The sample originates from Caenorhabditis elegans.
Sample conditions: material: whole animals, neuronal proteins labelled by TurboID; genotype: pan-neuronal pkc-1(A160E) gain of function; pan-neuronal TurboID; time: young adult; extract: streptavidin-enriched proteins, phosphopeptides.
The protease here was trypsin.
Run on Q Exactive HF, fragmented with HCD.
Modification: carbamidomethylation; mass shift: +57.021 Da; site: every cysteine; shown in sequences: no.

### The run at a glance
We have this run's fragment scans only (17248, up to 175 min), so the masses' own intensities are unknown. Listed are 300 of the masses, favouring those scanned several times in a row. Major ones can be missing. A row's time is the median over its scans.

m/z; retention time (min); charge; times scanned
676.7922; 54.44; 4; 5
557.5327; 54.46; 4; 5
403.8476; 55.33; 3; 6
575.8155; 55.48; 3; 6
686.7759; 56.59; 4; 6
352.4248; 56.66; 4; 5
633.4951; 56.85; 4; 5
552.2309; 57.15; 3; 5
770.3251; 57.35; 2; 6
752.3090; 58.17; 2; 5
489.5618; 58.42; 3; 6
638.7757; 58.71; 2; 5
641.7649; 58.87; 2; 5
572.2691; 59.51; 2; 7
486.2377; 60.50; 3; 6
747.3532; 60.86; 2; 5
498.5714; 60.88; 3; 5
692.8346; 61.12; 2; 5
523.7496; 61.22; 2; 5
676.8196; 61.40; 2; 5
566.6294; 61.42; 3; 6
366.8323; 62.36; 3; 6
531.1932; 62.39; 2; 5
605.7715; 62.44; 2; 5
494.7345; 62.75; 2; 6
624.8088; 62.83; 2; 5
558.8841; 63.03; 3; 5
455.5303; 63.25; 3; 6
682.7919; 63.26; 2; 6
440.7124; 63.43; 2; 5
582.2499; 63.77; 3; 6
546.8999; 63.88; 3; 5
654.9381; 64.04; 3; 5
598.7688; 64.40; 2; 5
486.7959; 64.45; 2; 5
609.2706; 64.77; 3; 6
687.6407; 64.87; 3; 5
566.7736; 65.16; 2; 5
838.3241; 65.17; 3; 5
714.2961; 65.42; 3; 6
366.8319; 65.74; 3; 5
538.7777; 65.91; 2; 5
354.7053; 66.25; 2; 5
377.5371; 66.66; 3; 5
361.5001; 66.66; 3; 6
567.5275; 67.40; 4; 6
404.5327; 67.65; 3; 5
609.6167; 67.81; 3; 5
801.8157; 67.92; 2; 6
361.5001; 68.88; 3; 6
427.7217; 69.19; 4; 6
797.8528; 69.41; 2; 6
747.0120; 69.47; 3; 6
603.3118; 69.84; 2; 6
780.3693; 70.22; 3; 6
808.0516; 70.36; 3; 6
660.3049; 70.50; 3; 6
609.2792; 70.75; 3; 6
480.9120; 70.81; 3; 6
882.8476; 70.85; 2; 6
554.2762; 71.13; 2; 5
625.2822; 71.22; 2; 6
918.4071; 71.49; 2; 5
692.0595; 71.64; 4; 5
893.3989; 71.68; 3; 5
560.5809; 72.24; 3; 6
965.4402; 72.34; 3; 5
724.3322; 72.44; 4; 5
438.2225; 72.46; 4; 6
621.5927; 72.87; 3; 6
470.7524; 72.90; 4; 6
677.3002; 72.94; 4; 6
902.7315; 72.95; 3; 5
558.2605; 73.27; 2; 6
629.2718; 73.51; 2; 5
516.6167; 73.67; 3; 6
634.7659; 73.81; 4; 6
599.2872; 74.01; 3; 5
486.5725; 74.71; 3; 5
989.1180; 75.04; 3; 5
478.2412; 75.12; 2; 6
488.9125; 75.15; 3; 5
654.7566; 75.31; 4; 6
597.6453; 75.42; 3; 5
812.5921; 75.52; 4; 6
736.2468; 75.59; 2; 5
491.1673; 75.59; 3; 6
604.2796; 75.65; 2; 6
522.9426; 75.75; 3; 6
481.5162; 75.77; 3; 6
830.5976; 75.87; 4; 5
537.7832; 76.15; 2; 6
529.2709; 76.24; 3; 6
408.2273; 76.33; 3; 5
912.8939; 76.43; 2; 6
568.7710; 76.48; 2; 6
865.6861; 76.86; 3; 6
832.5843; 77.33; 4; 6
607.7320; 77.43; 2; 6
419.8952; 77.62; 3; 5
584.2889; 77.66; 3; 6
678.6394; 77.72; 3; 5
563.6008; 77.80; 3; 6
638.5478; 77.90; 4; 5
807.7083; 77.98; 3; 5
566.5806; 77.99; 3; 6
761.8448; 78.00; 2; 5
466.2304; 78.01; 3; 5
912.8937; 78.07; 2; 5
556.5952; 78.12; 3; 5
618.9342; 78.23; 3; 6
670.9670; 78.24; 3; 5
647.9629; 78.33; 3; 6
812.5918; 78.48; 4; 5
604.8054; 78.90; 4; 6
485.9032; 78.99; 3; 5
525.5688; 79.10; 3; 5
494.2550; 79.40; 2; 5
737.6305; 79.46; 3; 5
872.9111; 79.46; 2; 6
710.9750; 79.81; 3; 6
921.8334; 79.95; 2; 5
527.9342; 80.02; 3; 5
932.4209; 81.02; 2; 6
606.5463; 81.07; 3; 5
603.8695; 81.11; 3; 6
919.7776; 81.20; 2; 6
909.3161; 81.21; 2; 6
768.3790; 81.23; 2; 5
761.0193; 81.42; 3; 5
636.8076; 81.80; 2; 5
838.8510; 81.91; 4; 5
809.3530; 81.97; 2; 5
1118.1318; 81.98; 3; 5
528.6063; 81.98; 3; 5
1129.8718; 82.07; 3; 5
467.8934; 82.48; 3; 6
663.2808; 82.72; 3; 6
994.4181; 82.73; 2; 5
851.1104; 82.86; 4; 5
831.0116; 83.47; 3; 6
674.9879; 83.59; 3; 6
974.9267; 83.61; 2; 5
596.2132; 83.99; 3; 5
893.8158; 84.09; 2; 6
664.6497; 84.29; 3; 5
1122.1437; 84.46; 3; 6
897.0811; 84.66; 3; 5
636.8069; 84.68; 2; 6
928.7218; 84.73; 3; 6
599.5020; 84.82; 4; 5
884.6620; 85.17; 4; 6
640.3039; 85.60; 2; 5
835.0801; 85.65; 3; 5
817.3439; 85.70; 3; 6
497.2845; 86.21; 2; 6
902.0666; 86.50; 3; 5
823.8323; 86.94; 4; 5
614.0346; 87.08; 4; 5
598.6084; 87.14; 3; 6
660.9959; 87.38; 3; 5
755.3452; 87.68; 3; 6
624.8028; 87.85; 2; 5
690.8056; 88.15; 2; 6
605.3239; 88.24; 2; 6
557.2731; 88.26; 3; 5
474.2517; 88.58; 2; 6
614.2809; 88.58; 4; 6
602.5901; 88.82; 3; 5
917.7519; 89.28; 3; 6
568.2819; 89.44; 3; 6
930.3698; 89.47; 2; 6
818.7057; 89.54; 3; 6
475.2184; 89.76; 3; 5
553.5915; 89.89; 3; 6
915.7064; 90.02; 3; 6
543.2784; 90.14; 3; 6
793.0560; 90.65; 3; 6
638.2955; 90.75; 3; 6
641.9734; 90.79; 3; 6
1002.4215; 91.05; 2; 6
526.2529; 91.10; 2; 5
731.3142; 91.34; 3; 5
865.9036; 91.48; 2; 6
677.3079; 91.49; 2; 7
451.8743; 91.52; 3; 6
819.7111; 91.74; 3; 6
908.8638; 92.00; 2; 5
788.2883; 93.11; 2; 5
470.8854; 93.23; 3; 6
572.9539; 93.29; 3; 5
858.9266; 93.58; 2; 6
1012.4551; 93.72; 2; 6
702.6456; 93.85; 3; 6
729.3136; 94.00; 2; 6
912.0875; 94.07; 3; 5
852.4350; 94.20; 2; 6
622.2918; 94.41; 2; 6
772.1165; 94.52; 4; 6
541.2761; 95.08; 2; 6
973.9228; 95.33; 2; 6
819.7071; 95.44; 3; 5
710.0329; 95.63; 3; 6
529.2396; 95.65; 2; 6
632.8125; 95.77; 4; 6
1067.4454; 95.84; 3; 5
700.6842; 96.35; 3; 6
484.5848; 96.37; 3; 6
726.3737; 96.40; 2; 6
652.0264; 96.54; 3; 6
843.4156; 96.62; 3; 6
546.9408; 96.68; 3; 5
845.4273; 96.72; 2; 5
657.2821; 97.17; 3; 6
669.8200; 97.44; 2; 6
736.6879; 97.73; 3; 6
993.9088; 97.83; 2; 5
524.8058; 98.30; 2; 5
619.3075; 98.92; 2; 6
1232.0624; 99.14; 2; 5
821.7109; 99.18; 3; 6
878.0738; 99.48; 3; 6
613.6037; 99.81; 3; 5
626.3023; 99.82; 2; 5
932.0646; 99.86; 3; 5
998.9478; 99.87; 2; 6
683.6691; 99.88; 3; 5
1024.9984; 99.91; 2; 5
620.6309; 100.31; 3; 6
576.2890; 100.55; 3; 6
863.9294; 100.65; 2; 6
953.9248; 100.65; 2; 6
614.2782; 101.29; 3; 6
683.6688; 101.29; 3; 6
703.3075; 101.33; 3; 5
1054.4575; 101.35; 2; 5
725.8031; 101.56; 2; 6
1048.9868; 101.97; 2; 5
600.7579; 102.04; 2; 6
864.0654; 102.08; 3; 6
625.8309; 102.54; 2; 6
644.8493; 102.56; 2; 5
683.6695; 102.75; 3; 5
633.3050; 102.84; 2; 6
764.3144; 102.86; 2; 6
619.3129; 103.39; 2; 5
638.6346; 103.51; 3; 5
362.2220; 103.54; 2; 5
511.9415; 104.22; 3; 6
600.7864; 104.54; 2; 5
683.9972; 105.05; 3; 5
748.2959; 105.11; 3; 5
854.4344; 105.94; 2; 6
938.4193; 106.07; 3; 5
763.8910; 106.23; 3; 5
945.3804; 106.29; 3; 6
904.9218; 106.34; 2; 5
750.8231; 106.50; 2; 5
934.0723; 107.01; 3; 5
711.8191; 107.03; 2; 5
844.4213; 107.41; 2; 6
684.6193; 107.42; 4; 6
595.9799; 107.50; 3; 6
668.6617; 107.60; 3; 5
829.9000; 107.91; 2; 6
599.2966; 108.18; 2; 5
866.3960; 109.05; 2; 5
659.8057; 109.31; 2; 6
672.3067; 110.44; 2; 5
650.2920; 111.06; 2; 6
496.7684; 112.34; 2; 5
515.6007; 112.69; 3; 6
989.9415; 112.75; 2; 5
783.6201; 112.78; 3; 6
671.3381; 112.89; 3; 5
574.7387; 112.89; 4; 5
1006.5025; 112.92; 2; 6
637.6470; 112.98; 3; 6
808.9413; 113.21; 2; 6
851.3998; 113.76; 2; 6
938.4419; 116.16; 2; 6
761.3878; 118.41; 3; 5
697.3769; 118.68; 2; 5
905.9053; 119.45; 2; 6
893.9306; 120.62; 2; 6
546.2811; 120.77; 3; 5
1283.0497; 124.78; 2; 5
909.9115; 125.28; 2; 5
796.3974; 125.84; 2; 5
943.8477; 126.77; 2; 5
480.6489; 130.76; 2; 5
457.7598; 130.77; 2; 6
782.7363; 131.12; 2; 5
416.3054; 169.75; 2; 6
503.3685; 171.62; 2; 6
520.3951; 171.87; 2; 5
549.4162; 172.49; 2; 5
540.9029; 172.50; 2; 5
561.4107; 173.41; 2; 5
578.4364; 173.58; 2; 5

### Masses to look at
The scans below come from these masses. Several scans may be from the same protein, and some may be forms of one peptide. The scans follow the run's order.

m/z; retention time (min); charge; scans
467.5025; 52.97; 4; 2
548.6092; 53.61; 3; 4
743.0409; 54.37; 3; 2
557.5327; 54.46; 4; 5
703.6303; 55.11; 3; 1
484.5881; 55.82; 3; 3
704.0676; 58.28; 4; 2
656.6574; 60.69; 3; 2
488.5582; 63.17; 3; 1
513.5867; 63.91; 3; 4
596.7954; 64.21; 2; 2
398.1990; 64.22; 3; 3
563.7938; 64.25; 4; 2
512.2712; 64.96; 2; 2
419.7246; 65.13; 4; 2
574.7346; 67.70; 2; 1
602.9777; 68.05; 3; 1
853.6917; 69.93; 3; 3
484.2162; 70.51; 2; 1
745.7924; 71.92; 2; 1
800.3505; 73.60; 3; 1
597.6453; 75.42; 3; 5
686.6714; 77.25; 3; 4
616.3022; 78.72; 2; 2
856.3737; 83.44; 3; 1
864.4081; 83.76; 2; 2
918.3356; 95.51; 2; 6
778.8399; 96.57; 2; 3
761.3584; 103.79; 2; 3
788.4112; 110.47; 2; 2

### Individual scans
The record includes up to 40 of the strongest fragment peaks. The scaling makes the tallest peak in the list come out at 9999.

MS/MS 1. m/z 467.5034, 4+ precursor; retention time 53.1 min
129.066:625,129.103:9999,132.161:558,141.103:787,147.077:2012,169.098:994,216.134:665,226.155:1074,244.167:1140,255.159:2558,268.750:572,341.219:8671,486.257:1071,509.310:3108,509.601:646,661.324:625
Call: SSKTEQPKEQSKPAPPK
Conf.: highly likely
Protein: Ras GTPase-activating protein-binding protein gtbp-1 (gtbp-1, Q21351)
Explained peaks: 129.103 = y1-18, 141.103 = internal PA-28, 147.077 = a2, 169.098 = internal PA, 216.134 = internal SK, 226.155 = y2-18, 244.167 = y2, 255.159 = y5^2, 341.219 = y3, 509.310 = y5, 509.601 = b14^3, 661.324 = b6

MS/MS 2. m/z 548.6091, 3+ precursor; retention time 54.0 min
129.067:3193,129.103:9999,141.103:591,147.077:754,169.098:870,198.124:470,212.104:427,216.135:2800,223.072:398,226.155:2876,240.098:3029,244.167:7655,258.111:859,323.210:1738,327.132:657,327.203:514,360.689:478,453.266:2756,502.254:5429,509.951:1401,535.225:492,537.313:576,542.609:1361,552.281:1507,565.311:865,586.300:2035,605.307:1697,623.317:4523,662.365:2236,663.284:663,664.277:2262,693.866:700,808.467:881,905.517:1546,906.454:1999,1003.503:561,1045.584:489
Call: EQSKPAPPKQQT[+79.9663]PK
Conf.: highly likely
Protein: Ras GTPase-activating protein-binding protein gtbp-1 (gtbp-1, Q21351)
Explained peaks: 129.103 = y1-18, 141.103 = internal PA-28, 169.098 = internal PA, 198.124 = internal SK-18, 216.135 = internal SK, 226.155 = y2-18, 240.098 = b2-18, 244.167 = y2, 258.111 = b2, 323.210 = internal PPK, 327.132 = b3-18, 327.203 = y3-98, 360.689 = b7-18^2, 453.266 = y8-98^2, 502.254 = y8^2, 535.225 = y4-18, 537.313 = y10-98^2, 542.609 = parent-18^3, 552.281 = b5-18, 586.300 = y10^2, 623.317 = b6-18, 663.284 = y5-18, 664.277 = y5-17, 693.866 = y12^2, 808.467 = y7-98, 905.517 = y8-98, 906.454 = y7, 1003.503 = y8

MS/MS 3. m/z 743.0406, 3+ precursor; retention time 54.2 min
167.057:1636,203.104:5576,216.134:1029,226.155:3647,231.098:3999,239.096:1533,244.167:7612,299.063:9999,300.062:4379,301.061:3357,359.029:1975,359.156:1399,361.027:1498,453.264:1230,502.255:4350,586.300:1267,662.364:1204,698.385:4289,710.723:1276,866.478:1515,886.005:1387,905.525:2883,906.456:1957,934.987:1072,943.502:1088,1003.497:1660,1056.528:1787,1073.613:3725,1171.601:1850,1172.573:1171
Compared with scan 2, this peptide measures about 583.29 Da heavier. Shared peaks include scan 2's y2, y7, y8, y8^2 and y10^2.
Call: TEQPKEQSKPAPPKQQT[+79.9663]PK
Conf.: highly likely
Protein: Ras GTPase-activating protein-binding protein gtbp-1 (gtbp-1, Q21351)
Explained peaks: 203.104 = a2, 216.134 = internal SK, 226.155 = y2-18, 231.098 = b2, 244.167 = y2, 359.156 = b3, 453.264 = y8-98^2, 502.255 = y8^2, 586.300 = y10^2, 698.385 = internal PKEQSK, 886.005 = y16-98^2, 905.525 = y8-98, 906.456 = y7, 934.987 = y16^2, 943.502 = b17-98^2, 1003.497 = y8, 1056.528 = b9, 1073.613 = y10-98, 1171.601 = y10

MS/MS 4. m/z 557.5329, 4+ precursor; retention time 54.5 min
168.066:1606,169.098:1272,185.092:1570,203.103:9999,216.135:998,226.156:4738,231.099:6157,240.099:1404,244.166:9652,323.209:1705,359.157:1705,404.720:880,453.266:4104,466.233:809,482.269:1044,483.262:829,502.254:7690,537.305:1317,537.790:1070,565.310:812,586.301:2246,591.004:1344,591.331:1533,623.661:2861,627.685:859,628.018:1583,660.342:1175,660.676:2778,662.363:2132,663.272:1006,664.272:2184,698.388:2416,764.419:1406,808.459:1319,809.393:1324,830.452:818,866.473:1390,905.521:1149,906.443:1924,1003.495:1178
Same neutral mass as scan 3, at another charge and at about the same time. Shared peaks include that scan's b2, b3, y2, y7, y8, y8^2 and y10^2.
Call: TEQPKEQSKPAPPKQQT[+79.9663]PK
Conf.: highly likely
Protein: Ras GTPase-activating protein-binding protein gtbp-1 (gtbp-1, Q21351)
Explained peaks: 169.098 = internal PA, 203.103 = a2, 216.135 = internal SK, 226.156 = y2-18, 231.099 = b2, 244.166 = y2, 323.209 = internal PPK, 359.157 = b3, 453.266 = y8-98^2, 502.254 = y8^2, 586.301 = y10^2, 623.661 = y16^3, 664.272 = y5-17, 698.388 = internal PKEQSK, 809.393 = y6, 905.521 = y8-98, 906.443 = y7, 1003.495 = y8

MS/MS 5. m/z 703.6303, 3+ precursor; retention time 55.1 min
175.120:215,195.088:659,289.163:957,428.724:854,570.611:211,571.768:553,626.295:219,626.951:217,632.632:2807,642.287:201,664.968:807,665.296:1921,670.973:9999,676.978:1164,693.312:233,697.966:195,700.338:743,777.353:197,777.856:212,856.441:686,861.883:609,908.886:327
Call: DGERVS[+79.9663]NENGDRPQGENR
Conf.: highly likely
Protein: Hyaluronan/mRNA-binding protein domain-containing protein (vig-1, H2KYR1)
Explained peaks: 175.120 = y1, 289.163 = y2, 428.724 = y7^2, 571.768 = y10^2, 626.295 = b6-98, 670.973 = parent-98^3, 693.312 = y12^2, 700.338 = y6, 777.353 = y14-98^2, 777.856 = y14-98^2+i, 856.441 = y7, 861.883 = b16-98^2

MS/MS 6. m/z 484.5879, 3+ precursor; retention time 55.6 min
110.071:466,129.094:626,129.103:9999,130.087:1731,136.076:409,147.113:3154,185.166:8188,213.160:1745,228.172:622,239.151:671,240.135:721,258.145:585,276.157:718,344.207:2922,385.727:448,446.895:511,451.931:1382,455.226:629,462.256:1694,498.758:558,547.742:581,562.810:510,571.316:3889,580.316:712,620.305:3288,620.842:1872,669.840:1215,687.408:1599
Call: IVKQDT[+79.9663]PKSVEK
Conf.: almost certain
Protein: Ras GTPase-activating protein-binding protein gtbp-1 (gtbp-1, Q21351)
Explained peaks: 129.103 = y1-18, 130.087 = y1-17, 147.113 = y1, 185.166 = a2, 213.160 = b2, 228.172 = internal VK, 258.145 = y2-18, 276.157 = y2, 344.207 = y6^2, 385.727 = y7-98^2, 446.895 = y11^3, 451.931 = parent-98^3, 462.256 = y4, 547.742 = y9-17^2, 571.316 = y10-98^2, 620.305 = y10^2, 669.840 = y11^2, 687.408 = y6

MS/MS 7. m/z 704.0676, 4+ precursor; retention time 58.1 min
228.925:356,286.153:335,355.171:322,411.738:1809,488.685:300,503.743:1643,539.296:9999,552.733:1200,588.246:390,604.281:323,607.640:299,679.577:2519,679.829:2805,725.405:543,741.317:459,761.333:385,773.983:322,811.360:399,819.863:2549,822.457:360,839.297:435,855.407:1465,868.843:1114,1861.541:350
Call: RES[+79.9663]EEQHKAEETSDPSAPPAERPR
Conf.: highly likely
Protein: RRM domain-containing protein (drr-2, O45781)
Explained peaks: 286.153 = b2, 355.171 = b3-98, 411.738 = y7^2, 488.685 = b7^2, 503.743 = b8-98^2, 539.296 = y10^2, 552.733 = b8^2, 588.246 = b9^2, 679.577 = parent-98^4, 679.829 = parent-98^4+i, 725.405 = y6, 741.317 = b6-98, 811.360 = y15-17^2, 819.863 = b14-98^2, 822.457 = y7, 839.297 = b6, 855.407 = y16^2, 868.843 = b14^2

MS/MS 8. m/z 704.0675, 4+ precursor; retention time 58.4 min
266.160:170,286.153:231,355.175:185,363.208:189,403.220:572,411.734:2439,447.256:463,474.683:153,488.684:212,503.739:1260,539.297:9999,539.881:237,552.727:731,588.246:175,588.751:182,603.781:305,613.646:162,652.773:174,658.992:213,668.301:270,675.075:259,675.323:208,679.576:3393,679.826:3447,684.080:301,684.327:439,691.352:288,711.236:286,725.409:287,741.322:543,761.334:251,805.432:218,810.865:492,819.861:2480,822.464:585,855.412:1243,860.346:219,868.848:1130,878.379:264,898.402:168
Same precursor as scan 7 and at about the same time. The peaks in common include scan 7's b8^2, b9^2, b14^2, y6, y7, y7^2, y10^2 and y16^2.
Call: RES[+79.9663]EEQHKAEETSDPSAPPAERPR
Conf.: almost certain
Protein: RRM domain-containing protein (drr-2, O45781)
Explained peaks: 266.160 = internal HK, 286.153 = b2, 355.175 = b3-98, 363.208 = y6^2, 403.220 = y7-17^2, 411.734 = y7^2, 447.256 = y8^2, 488.684 = b7^2, 503.739 = b8-98^2, 539.297 = y10^2, 552.727 = b8^2, 588.246 = b9^2, 588.751 = b9^2+i, 603.781 = b10-98^2, 652.773 = b10^2, 658.992 = y18^3, 668.301 = b11-98^2, 679.576 = parent-98^4, 679.826 = parent-98^4+i, 711.236 = b5, 725.409 = y6, 741.322 = b6-98, 805.432 = y7-17, 819.861 = b14-98^2, 822.464 = y7, 855.412 = y16^2, 860.346 = b14-17^2, 868.848 = b14^2, 878.379 = b7-98

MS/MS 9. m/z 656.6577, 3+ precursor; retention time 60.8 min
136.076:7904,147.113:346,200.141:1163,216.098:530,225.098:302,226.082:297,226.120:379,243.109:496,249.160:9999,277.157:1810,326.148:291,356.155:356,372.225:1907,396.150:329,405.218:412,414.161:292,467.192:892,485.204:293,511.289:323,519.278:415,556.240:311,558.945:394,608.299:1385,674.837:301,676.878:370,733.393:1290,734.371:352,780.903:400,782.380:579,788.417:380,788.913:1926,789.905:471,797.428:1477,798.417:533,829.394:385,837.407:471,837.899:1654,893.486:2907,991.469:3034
Call: YIQNTSAAKPVQQS[+79.9663]PQK
Conf.: almost certain
Protein: Putative neurobeachin homolog (sel-2, Q19317)
Explained peaks: 136.076 = imm Y, 147.113 = y1, 200.141 = internal AK, 216.098 = internal NT, 226.120 = internal PQ, 243.109 = internal QN, 249.160 = a2, 277.157 = b2, 372.225 = y3, 405.218 = b3, 511.289 = y9-98^2, 674.837 = y12^2, 733.393 = y14-98^2, 782.380 = y14^2, 797.428 = y15-98^2, 798.417 = b15-98^2, 837.407 = y15-18^2, 837.899 = y15-17^2, 893.486 = y8-98, 991.469 = y8

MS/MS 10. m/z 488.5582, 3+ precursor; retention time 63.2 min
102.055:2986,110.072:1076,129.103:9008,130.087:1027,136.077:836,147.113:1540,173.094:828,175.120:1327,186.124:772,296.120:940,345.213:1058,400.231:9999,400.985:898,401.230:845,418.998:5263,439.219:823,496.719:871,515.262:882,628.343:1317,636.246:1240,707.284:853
Call: TRS[+79.9663]PNAELDPQR
Conf.: highly likely
Close rivals: T[+79.9663]RSPNAELDPQR, less likely
Positional isomers that this scan does not fully resolve.
Protein: Protein kinase domain-containing protein (CELE_ZC581.9, A0A1N7SZF6)
Explained peaks, assuming the first: 102.055 = imm E, 175.120 = y1, 400.231 = y3, 515.262 = y4, 628.343 = y5, 636.246 = b5, 707.284 = b6

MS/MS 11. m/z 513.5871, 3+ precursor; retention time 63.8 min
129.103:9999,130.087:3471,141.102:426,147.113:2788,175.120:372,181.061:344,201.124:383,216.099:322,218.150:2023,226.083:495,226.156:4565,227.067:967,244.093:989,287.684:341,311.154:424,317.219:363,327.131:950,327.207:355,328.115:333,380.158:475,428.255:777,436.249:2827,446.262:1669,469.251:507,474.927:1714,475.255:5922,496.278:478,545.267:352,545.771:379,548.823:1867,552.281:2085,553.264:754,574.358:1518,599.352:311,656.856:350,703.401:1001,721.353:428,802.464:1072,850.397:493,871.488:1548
Call: QDTPKS[+79.9663]VEKEVAK
Conf.: almost certain
Protein: Ras GTPase-activating protein-binding protein gtbp-1 (gtbp-1, Q21351)
Explained peaks: 129.103 = y1-18, 130.087 = y1-17, 147.113 = y1, 201.124 = y2-17, 216.099 = a2, 218.150 = y2, 226.083 = b2-18, 226.156 = internal PK, 227.067 = b2-17, 244.093 = b2, 287.684 = y5^2, 317.219 = y3, 327.131 = b3-18, 327.207 = internal TPK, 328.115 = b3-17, 428.255 = y4-18, 436.249 = y8-98^2, 446.262 = y4, 548.823 = y10-98^2, 552.281 = b5-18, 553.264 = b5-17, 574.358 = y5, 599.352 = y11-98^2, 656.856 = y12-98^2, 703.401 = y6, 802.464 = y7, 871.488 = y8-98

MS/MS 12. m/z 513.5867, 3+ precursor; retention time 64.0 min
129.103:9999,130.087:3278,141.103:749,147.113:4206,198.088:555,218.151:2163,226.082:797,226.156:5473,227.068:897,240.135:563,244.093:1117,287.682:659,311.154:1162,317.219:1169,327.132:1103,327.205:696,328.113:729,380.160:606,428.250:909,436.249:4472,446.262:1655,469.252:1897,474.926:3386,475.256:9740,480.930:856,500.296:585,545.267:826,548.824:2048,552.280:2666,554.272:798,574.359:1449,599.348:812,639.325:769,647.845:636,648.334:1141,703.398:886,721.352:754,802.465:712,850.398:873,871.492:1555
Same precursor as scan 11 and at about the same time. The peaks in common include scan 11's y1, y2, y3, y4, y5, y5^2, y6 and y7.
Call: QDTPKS[+79.9663]VEKEVAK
Conf.: almost certain
Protein: Ras GTPase-activating protein-binding protein gtbp-1 (gtbp-1, Q21351)
Explained peaks: 129.103 = y1-18, 130.087 = y1-17, 147.113 = y1, 218.151 = y2, 226.082 = b2-18, 226.156 = internal PK, 227.068 = b2-17, 244.093 = b2, 287.682 = y5^2, 317.219 = y3, 327.132 = b3-18, 327.205 = internal TPK, 328.113 = b3-17, 428.250 = y4-18, 436.249 = y8-98^2, 446.262 = y4, 480.930 = parent-98^3, 500.296 = y9-98^2, 548.824 = y10-98^2, 552.280 = b5-18, 574.359 = y5, 599.348 = y11-98^2, 639.325 = y11-18^2, 648.334 = y11^2, 703.398 = y6, 802.465 = y7, 871.492 = y8-98

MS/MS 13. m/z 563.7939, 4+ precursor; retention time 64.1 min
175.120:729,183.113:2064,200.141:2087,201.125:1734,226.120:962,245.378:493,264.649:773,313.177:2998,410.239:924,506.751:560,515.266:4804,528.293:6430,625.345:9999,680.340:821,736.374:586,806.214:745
Call: EVAKT[+79.9663]PQKPQLAQQPPQQR
Conf.: about even
Protein: Ras GTPase-activating protein-binding protein gtbp-1 (gtbp-1, Q21351), if the peptide is right
Explained peaks: 175.120 = y1, 200.141 = internal AK, 201.125 = a2, 226.120 = internal PQ, 264.649 = y4^2, 313.177 = y5^2, 410.239 = b4-18, 528.293 = y4, 625.345 = y5, 736.374 = y6-17

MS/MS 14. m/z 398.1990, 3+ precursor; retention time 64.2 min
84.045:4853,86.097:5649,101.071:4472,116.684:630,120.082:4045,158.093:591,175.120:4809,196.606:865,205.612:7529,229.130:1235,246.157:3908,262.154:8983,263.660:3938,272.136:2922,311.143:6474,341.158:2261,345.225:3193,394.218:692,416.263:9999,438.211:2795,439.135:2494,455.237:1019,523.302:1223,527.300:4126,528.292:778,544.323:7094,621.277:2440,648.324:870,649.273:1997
Call: DRS[+79.9663]PIQAVAR
Conf.: almost certain
Protein: 63 kDa sperm flagellar membrane protein (CELE_ZC247.1, G5EBP5)
Explained peaks: 84.045 = imm Q-17, 86.097 = imm L/I, 101.071 = imm Q, 158.093 = y1-17, 175.120 = y1, 229.130 = y2-17, 246.157 = y2, 272.136 = b2, 341.158 = b3-98, 345.225 = y3, 416.263 = y4, 438.211 = b4-98, 439.135 = b3, 527.300 = y5-17, 544.323 = y5, 621.277 = a5, 649.273 = b5

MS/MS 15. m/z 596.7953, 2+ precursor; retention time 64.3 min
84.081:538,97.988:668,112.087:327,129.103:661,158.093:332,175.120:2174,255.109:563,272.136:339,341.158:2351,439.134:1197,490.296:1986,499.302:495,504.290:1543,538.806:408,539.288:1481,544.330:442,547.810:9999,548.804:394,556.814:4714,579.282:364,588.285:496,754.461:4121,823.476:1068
Same neutral mass as scan 14, in a different charge state and at about the same time. Shared peaks include scan 14's b2, b3, y1 and y5.
Call: DRS[+79.9663]PIQAVAR
Conf.: almost certain
Protein: 63 kDa sperm flagellar membrane protein (CELE_ZC247.1, G5EBP5)
Explained peaks: 112.087 = imm R-17, 158.093 = y1-17, 175.120 = y1, 255.109 = b2-17, 272.136 = b2, 341.158 = b3-98, 439.134 = b3, 490.296 = y9-98^2, 539.288 = y9^2, 544.330 = y5, 547.810 = parent-98^2, 588.285 = parent-17^2, 754.461 = y7, 823.476 = y8-98

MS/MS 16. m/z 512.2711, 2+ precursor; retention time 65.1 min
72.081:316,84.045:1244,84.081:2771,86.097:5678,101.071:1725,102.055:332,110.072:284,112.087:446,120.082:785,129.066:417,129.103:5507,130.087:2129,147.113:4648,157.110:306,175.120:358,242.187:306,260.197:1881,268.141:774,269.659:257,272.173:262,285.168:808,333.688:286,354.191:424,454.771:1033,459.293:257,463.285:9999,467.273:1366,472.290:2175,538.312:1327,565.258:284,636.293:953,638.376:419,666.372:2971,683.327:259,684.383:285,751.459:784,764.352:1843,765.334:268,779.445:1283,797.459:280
Call: RQS[+79.9663]LAQLK
Conf.: almost certain
Protein: Stomatin-2 (sto-2, Q19958)
Explained peaks: 84.045 = imm Q-17, 84.081 = imm K-17, 86.097 = imm L/I, 101.071 = imm Q, 112.087 = imm R-17, 129.103 = y1-18, 130.087 = y1-17, 147.113 = y1, 242.187 = y2-18, 260.197 = y2, 268.141 = b2-17, 269.659 = b5-98^2, 285.168 = b2, 333.688 = b6-98^2, 354.191 = b3-98, 459.293 = y4, 463.285 = parent-98^2, 467.273 = b4-98, 538.312 = b5-98, 565.258 = b4, 636.293 = b5, 666.372 = b6-98, 764.352 = b6, 779.445 = b7-98

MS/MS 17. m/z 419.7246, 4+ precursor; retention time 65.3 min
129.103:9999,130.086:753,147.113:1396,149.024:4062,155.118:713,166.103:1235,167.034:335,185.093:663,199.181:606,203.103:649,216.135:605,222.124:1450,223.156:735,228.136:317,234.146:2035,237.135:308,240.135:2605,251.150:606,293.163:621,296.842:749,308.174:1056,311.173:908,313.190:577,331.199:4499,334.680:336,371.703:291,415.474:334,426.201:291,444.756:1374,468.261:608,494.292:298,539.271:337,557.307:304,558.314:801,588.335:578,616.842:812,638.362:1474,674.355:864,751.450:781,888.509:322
Call: EKAN[+0.9840]GSTVHIGIHPSK
Conf.: highly likely
Close rivals: EKANGSTVHIGIHPSK isolated at M+1, less likely
The 1 Da shift has two readings: isotope or deamidation.
Protein: Large ribosomal subunit protein uL24 (rpl-26, Q19869)
Explained peaks, assuming the first: 129.103 = y1-18, 130.086 = y1-17, 147.113 = y1, 166.103 = y3^2, 185.093 = internal PS, 216.135 = y2-18, 234.146 = y2, 237.135 = internal VH, 240.135 = b2-18, 251.150 = y7^3, 296.842 = y8^3, 308.174 = internal HIG, 311.173 = b3-18, 313.190 = y3-18, 331.199 = y3, 415.474 = parent-17^4, 426.201 = b4-18, 444.756 = y8^2, 468.261 = y4, 494.292 = y9^2, 539.271 = b11-18^2, 588.335 = y11^2, 616.842 = y12^2, 638.362 = y6, 674.355 = y13^2, 751.450 = y7, 888.509 = y8

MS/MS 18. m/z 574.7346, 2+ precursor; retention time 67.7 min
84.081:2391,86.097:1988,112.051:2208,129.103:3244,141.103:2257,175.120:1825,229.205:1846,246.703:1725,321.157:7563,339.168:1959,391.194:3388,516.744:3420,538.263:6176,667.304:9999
Call: QSS[+79.9663]VEFSER
Conf.: about even
Close rivals: QS[+79.9663]SVEFSER, about even
Positional isomers that this scan does not fully resolve.
Protein: Fibronectin type-III domain-containing protein (CELE_R07E4.1, H2KZC1)
Explained peaks, assuming the first: 175.120 = y1, 391.194 = y3, 538.263 = y4, 667.304 = y5

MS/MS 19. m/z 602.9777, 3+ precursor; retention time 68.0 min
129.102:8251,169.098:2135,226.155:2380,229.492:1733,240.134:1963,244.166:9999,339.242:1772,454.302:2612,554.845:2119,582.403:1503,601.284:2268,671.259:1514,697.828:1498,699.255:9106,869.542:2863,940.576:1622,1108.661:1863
Call: RM[+15.9949]S[+79.9663]EVPAASTVKPIPK
Conf.: highly likely
Protein: Voltage-dependent L-type calcium channel subunit alpha (egl-19, Q8MQA1)
Explained peaks: 129.102 = y1-18, 169.098 = internal PA, 226.155 = y2-18, 240.134 = internal PAA, 244.166 = y2, 339.242 = y3-18, 454.302 = y4, 554.845 = y11^2, 582.403 = y5, 601.284 = b5-98, 671.259 = a5, 699.255 = b5, 869.542 = y8, 940.576 = y9, 1108.661 = y11

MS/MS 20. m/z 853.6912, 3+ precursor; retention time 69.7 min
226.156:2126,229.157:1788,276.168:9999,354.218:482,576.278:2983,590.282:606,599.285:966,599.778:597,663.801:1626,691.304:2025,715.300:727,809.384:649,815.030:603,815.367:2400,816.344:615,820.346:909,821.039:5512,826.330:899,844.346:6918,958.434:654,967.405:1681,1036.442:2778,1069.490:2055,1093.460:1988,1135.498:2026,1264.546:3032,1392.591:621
Call: ENREGEEPKQEVS[+79.9663]FEDGQDTR
Conf.: almost certain
Protein: Hyaluronan/mRNA-binding protein domain-containing protein (vig-1, H2KYR1)
Explained peaks: 226.156 = internal PK, 276.168 = y2, 354.218 = internal PKQ, 576.278 = y5, 590.282 = b10-18^2, 599.285 = b10^2, 663.801 = b11^2, 691.304 = y6, 715.300 = b6, 809.384 = y14-98^2, 820.346 = y7, 821.039 = parent-98^3, 826.330 = b7-18, 844.346 = b7, 967.405 = y8, 1036.442 = y9-98, 1069.490 = b9, 1093.460 = b19-98^2, 1135.498 = y10-98, 1264.546 = y11-98, 1392.591 = y12-98

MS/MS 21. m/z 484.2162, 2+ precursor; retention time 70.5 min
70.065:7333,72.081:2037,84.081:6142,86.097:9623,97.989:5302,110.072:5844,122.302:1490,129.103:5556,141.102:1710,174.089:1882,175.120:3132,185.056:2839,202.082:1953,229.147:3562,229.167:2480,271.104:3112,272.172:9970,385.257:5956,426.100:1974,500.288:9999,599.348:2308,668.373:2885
Call: SNS[+79.9663]VDIPR
Conf.: almost certain
Protein: Rab-GAP TBC domain-containing protein (tbc-9, G5EBE2)
Explained peaks: 70.065 = imm P, 72.081 = imm V, 86.097 = imm L/I, 174.089 = a2, 175.120 = y1, 185.056 = b2-17, 202.082 = b2, 271.104 = b3-98, 272.172 = y2, 385.257 = y3, 500.288 = y4, 599.348 = y5, 668.373 = y6-98

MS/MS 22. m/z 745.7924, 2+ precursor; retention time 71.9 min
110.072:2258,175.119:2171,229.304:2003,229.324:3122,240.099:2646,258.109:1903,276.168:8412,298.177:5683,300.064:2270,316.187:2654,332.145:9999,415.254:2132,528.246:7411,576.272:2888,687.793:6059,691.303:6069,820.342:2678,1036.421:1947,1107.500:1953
Compared with scan 20, this peptide measures about 1068.48 Da lighter. Recurring here: that scan's y2, y5, y6 and y7.
Call: QEVS[+79.9663]FEDGQDTR
Conf.: almost certain
Protein: Hyaluronan/mRNA-binding protein domain-containing protein (vig-1, H2KYR1)
Explained peaks: 175.119 = y1, 240.099 = b2-18, 258.109 = b2, 276.168 = y2, 576.272 = y5, 691.303 = y6, 820.342 = y7

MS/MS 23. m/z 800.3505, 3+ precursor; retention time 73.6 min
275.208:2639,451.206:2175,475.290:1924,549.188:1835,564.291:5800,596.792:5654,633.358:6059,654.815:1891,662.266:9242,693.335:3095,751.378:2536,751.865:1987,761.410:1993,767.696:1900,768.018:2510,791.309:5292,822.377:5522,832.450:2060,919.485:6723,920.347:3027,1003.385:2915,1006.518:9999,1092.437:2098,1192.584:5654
Call: unidentified

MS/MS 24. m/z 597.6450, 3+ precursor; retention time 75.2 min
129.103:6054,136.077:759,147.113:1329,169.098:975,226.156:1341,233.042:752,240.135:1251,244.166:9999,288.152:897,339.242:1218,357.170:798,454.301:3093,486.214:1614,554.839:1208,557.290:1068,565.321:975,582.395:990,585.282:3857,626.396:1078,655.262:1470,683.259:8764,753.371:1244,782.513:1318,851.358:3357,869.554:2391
Relative to scan 19, the neutral mass is about 16.00 Da lighter. Shared peaks include that scan's y2, y4, y5, y8 and y11^2. Shifted by that mass: scan 19's b5 to 683.259.
Call: RMS[+79.9663]EVPAASTVKPIPK
Conf.: almost certain
Protein: Voltage-dependent L-type calcium channel subunit alpha (egl-19, Q8MQA1)
Explained peaks: 129.103 = y1-18, 147.113 = y1, 169.098 = internal PA, 226.156 = y2-18, 240.135 = internal PAA, 244.166 = y2, 288.152 = b2, 339.242 = y3-18, 357.170 = b3-98, 454.301 = y4, 486.214 = b4-98, 554.839 = y11^2, 582.395 = y5, 585.282 = b5-98, 655.262 = a5, 683.259 = b5, 753.371 = b7-98, 782.513 = y7, 851.358 = b7, 869.554 = y8

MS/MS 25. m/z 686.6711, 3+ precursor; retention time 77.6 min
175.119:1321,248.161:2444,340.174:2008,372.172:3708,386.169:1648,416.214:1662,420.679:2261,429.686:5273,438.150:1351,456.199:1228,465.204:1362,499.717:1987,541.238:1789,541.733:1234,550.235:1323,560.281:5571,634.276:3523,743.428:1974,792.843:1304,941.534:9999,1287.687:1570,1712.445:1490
Call: NRS[+79.9663]PVHSASTPTGPDLLTK
Conf.: almost certain
Protein: Rab GTPase-activating protein tbc-11 (tbc-11, H2KZZ6)
Explained peaks: 248.161 = y2, 340.174 = b3-98, 386.169 = b6^2, 416.214 = b8-98^2, 420.679 = b7-18^2, 429.686 = b7^2, 438.150 = b3, 456.199 = b8-18^2, 465.204 = b8^2, 499.717 = b9-18^2, 550.235 = b10-18^2, 634.276 = b5, 743.428 = y7, 792.843 = b15^2, 941.534 = y9, 1287.687 = y13

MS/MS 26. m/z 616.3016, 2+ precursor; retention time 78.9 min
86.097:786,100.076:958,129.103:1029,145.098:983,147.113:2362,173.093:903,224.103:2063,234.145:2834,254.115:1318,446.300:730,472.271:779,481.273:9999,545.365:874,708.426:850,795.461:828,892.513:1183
Call: ATS[+79.9663]PSYVIVSK
Conf.: almost certain
Protein: 63 kDa sperm flagellar membrane protein (CELE_ZC247.1, G5EBP5)
Explained peaks: 86.097 = imm L/I, 129.103 = y1-18, 145.098 = a2, 147.113 = y1, 173.093 = b2, 234.145 = y2, 446.300 = y4, 481.273 = y9-98^2, 545.365 = y5, 708.426 = y6, 795.461 = y7, 892.513 = y8

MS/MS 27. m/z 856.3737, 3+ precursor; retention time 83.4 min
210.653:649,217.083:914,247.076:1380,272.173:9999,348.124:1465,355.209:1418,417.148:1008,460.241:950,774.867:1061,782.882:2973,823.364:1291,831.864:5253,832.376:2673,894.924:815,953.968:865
Call: MDTSEVELPNDNVNEQGNKT[+79.9663]PR
Conf.: about even
Protein: Regulator of chromosome condensation (ran-3, Q18211), if the peptide is right
Explained peaks: 217.083 = internal DT, 247.076 = b2, 272.173 = y2, 348.124 = b3, 355.209 = y3-98, 417.148 = b4-18, 782.882 = y14-98^2, 823.364 = y14-17^2, 831.864 = y14^2

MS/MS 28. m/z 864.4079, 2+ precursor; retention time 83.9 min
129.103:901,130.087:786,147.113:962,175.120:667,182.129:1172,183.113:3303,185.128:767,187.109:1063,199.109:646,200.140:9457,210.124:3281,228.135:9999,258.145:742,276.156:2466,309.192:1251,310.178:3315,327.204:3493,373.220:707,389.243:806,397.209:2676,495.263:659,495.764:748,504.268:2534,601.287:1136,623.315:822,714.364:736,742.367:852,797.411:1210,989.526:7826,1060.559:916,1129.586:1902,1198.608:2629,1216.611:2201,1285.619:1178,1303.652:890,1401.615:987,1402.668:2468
Call: QVVSSS[+79.9663]APTSSIDIEK
Conf.: highly likely
Close rivals: QVVSS[+79.9663]SAPTSSIDIEK, less likely
Positional isomers that this scan does not fully resolve.
Protein: Helix-loop-helix protein 30 (hlh-30, H2KZZ2)
Explained peaks, assuming the first: 129.103 = y1-18, 130.087 = y1-17, 147.113 = y1, 187.109 = internal VS, 199.109 = internal PT, 200.140 = a2, 210.124 = b2-18, 228.135 = b2, 258.145 = y2-18, 276.156 = y2, 309.192 = b3-18, 310.178 = b3-17, 327.204 = b3, 389.243 = y3, 397.209 = b4-17, 495.263 = y9^2, 495.764 = y9^2+i, 504.268 = y4, 601.287 = internal PTSSID, 989.526 = y9, 1060.559 = y10, 1129.586 = y11-98, 1216.611 = y12-98, 1303.652 = y13-98, 1401.615 = y13

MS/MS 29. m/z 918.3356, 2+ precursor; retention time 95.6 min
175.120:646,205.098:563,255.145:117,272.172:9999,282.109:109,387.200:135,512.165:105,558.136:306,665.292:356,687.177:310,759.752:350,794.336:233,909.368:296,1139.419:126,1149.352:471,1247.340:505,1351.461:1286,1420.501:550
Call: FGLPS[+79.9663]DDDDEYDDPR
Conf.: almost certain
Protein: Hyaluronan/mRNA-binding protein domain-containing protein (vig-1, H2KYR1)
Explained peaks: 175.120 = y1, 205.098 = b2, 255.145 = y2-17, 272.172 = y2, 387.200 = y3, 665.292 = y5, 759.752 = y12^2, 794.336 = y6, 909.368 = y7, 1139.419 = y9

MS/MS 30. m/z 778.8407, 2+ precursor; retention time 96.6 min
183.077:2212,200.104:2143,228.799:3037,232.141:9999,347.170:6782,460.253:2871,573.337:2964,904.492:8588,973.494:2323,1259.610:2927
Call: AQGDNS[+79.9663]PSFLIDGR
Conf.: almost certain
Protein: Isoform b of Protein clarinet (cla-1, W6RTA4-2)
Explained peaks: 183.077 = b2-17, 200.104 = b2, 232.141 = y2, 347.170 = y3, 460.253 = y4, 573.337 = y5, 904.492 = y8, 1259.610 = y12-98

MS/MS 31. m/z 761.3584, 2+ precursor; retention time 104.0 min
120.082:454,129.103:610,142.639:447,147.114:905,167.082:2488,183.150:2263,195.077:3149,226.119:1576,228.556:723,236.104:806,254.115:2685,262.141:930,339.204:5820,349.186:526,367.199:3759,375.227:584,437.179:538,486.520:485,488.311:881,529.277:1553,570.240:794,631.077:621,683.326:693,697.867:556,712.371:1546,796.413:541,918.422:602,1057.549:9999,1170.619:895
Call: SS[+79.9663]PLPDEEVLLDK
Conf.: more likely than not
Close rivals: S[+79.9663]SPLPDEEVLLDK, less likely
Positional isomers that this scan does not fully resolve.
Protein: Major facilitator superfamily (MFS) profile domain-containing protein (vnut-1, O45678)
Explained peaks, assuming the first: 129.103 = y1-18, 147.114 = y1, 254.115 = b3-98, 262.141 = y2, 367.199 = b4-98, 375.227 = y3, 488.311 = y4, 529.277 = y9^2, 570.240 = internal PDEEV, 683.326 = internal PDEEVL, 712.371 = parent-98^2, 1057.549 = y9, 1170.619 = y10

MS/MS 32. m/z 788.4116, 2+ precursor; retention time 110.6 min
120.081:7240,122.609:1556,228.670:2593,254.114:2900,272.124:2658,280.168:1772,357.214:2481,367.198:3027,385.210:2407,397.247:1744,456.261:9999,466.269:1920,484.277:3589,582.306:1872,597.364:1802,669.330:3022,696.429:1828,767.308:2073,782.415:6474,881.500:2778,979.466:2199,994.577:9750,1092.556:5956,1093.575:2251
Call: SPSLVLVISGS[+79.9663]PSPR
Conf.: highly likely
Close rivals: SPSLVLVIS[+79.9663]GSPSPR, less likely
Positional isomers that this scan does not fully resolve.
Protein: SPerm CHromatin enriched (spch-3, P91497)
Explained peaks, assuming the first: 254.114 = b3-18, 272.124 = b3, 357.214 = a4, 367.198 = b4-18, 385.210 = b4, 397.247 = internal PSLV, 456.261 = y4, 466.269 = b5-18, 484.277 = b5, 582.306 = y6-98, 597.364 = b6, 669.330 = y7-98, 696.429 = b7, 767.308 = y7, 782.415 = y8-98, 881.500 = y9-98, 979.466 = y9, 994.577 = y10-98, 1092.556 = y10

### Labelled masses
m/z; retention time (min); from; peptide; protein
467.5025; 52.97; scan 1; SSKTEQPKEQSKPAPPK; gtbp-1
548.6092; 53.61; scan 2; EQSKPAPPKQQT[+79.9663]PK; gtbp-1
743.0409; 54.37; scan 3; TEQPKEQSKPAPPKQQT[+79.9663]PK; gtbp-1
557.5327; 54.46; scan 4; TEQPKEQSKPAPPKQQT[+79.9663]PK; gtbp-1
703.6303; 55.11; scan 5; DGERVS[+79.9663]NENGDRPQGENR; vig-1
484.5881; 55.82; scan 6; IVKQDT[+79.9663]PKSVEK; gtbp-1
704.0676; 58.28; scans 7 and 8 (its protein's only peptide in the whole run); RES[+79.9663]EEQHKAEETSDPSAPPAERPR; drr-2 (rests on one peptide)
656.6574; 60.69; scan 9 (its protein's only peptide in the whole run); YIQNTSAAKPVQQS[+79.9663]PQK; sel-2 (rests on one peptide)
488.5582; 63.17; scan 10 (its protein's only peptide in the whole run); TRS[+79.9663]PNAELDPQR (site uncertain); Protein kinase domain-containing protein (A0A1N7SZF6) (rests on one peptide)
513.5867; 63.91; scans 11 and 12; QDTPKS[+79.9663]VEKEVAK; gtbp-1
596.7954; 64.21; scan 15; DRS[+79.9663]PIQAVAR; 63 kDa sperm flagellar membrane protein (G5EBP5)
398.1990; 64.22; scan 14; DRS[+79.9663]PIQAVAR; 63 kDa sperm flagellar membrane protein (G5EBP5)
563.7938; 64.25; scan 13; EVAKT[+79.9663]PQKPQLAQQPPQQR (uncertain); gtbp-1, if the peptide is right
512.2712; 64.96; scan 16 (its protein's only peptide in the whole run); RQS[+79.9663]LAQLK; sto-2 (rests on one peptide)
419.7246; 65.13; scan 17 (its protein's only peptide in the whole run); EKAN[+0.9840]GSTVHIGIHPSK; rpl-26 (rests on one peptide)
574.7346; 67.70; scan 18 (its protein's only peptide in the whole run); QSS[+79.9663]VEFSER (site uncertain); Fibronectin type-III domain-containing protein (H2KZC1) (rests on one peptide)
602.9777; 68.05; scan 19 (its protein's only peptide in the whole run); RM[+15.9949]S[+79.9663]EVPAASTVKPIPK; egl-19 (rests on one peptide)
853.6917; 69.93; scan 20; ENREGEEPKQEVS[+79.9663]FEDGQDTR; vig-1
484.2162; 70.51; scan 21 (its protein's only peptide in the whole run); SNS[+79.9663]VDIPR; tbc-9 (rests on one peptide)
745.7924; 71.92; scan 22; QEVS[+79.9663]FEDGQDTR; vig-1
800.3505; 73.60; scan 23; unassigned; -
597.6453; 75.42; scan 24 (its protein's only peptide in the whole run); RMS[+79.9663]EVPAASTVKPIPK; egl-19 (rests on one peptide)
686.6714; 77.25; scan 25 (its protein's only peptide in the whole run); NRS[+79.9663]PVHSASTPTGPDLLTK; tbc-11 (rests on one peptide)
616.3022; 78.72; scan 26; ATS[+79.9663]PSYVIVSK; 63 kDa sperm flagellar membrane protein (G5EBP5)
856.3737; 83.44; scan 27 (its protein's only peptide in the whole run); MDTSEVELPNDNVNEQGNKT[+79.9663]PR (uncertain); ran-3, if the peptide is right (rests on one peptide)
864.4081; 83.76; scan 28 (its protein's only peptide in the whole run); QVVSSS[+79.9663]APTSSIDIEK (site uncertain); hlh-30 (rests on one peptide)
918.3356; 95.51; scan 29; FGLPS[+79.9663]DDDDEYDDPR; vig-1
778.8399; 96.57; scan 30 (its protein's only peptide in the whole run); AQGDNS[+79.9663]PSFLIDGR; cla-1 (rests on one peptide)
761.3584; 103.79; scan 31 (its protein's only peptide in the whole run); SS[+79.9663]PLPDEEVLLDK (site uncertain); vnut-1 (rests on one peptide)
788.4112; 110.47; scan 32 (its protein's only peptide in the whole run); SPSLVLVISGS[+79.9663]PSPR (site uncertain); spch-3 (rests on one peptide)

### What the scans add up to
- Scans 1, 2, 3, 4, 6, 11 and 12: 5 peptides of Ras GTPase-activating protein-binding protein gtbp-1 (gtbp-1, Q21351). These scans cover residues 177-198 and 204-219 of its 473 residues. Scan 13 may belong here too.
- Scans 5, 20, 22 and 29: 4 peptides of Hyaluronan/mRNA-binding protein domain-containing protein (vig-1, H2KYR1). These scans cover residues 13-27, 87-104 and 131-151 of its 378 residues.
- Scans 14, 15 and 26: 2 peptides of 63 kDa sperm flagellar membrane protein (CELE_ZC247.1, G5EBP5). These scans cover residues 166-176 and 4187-4196 of its 4389 residues.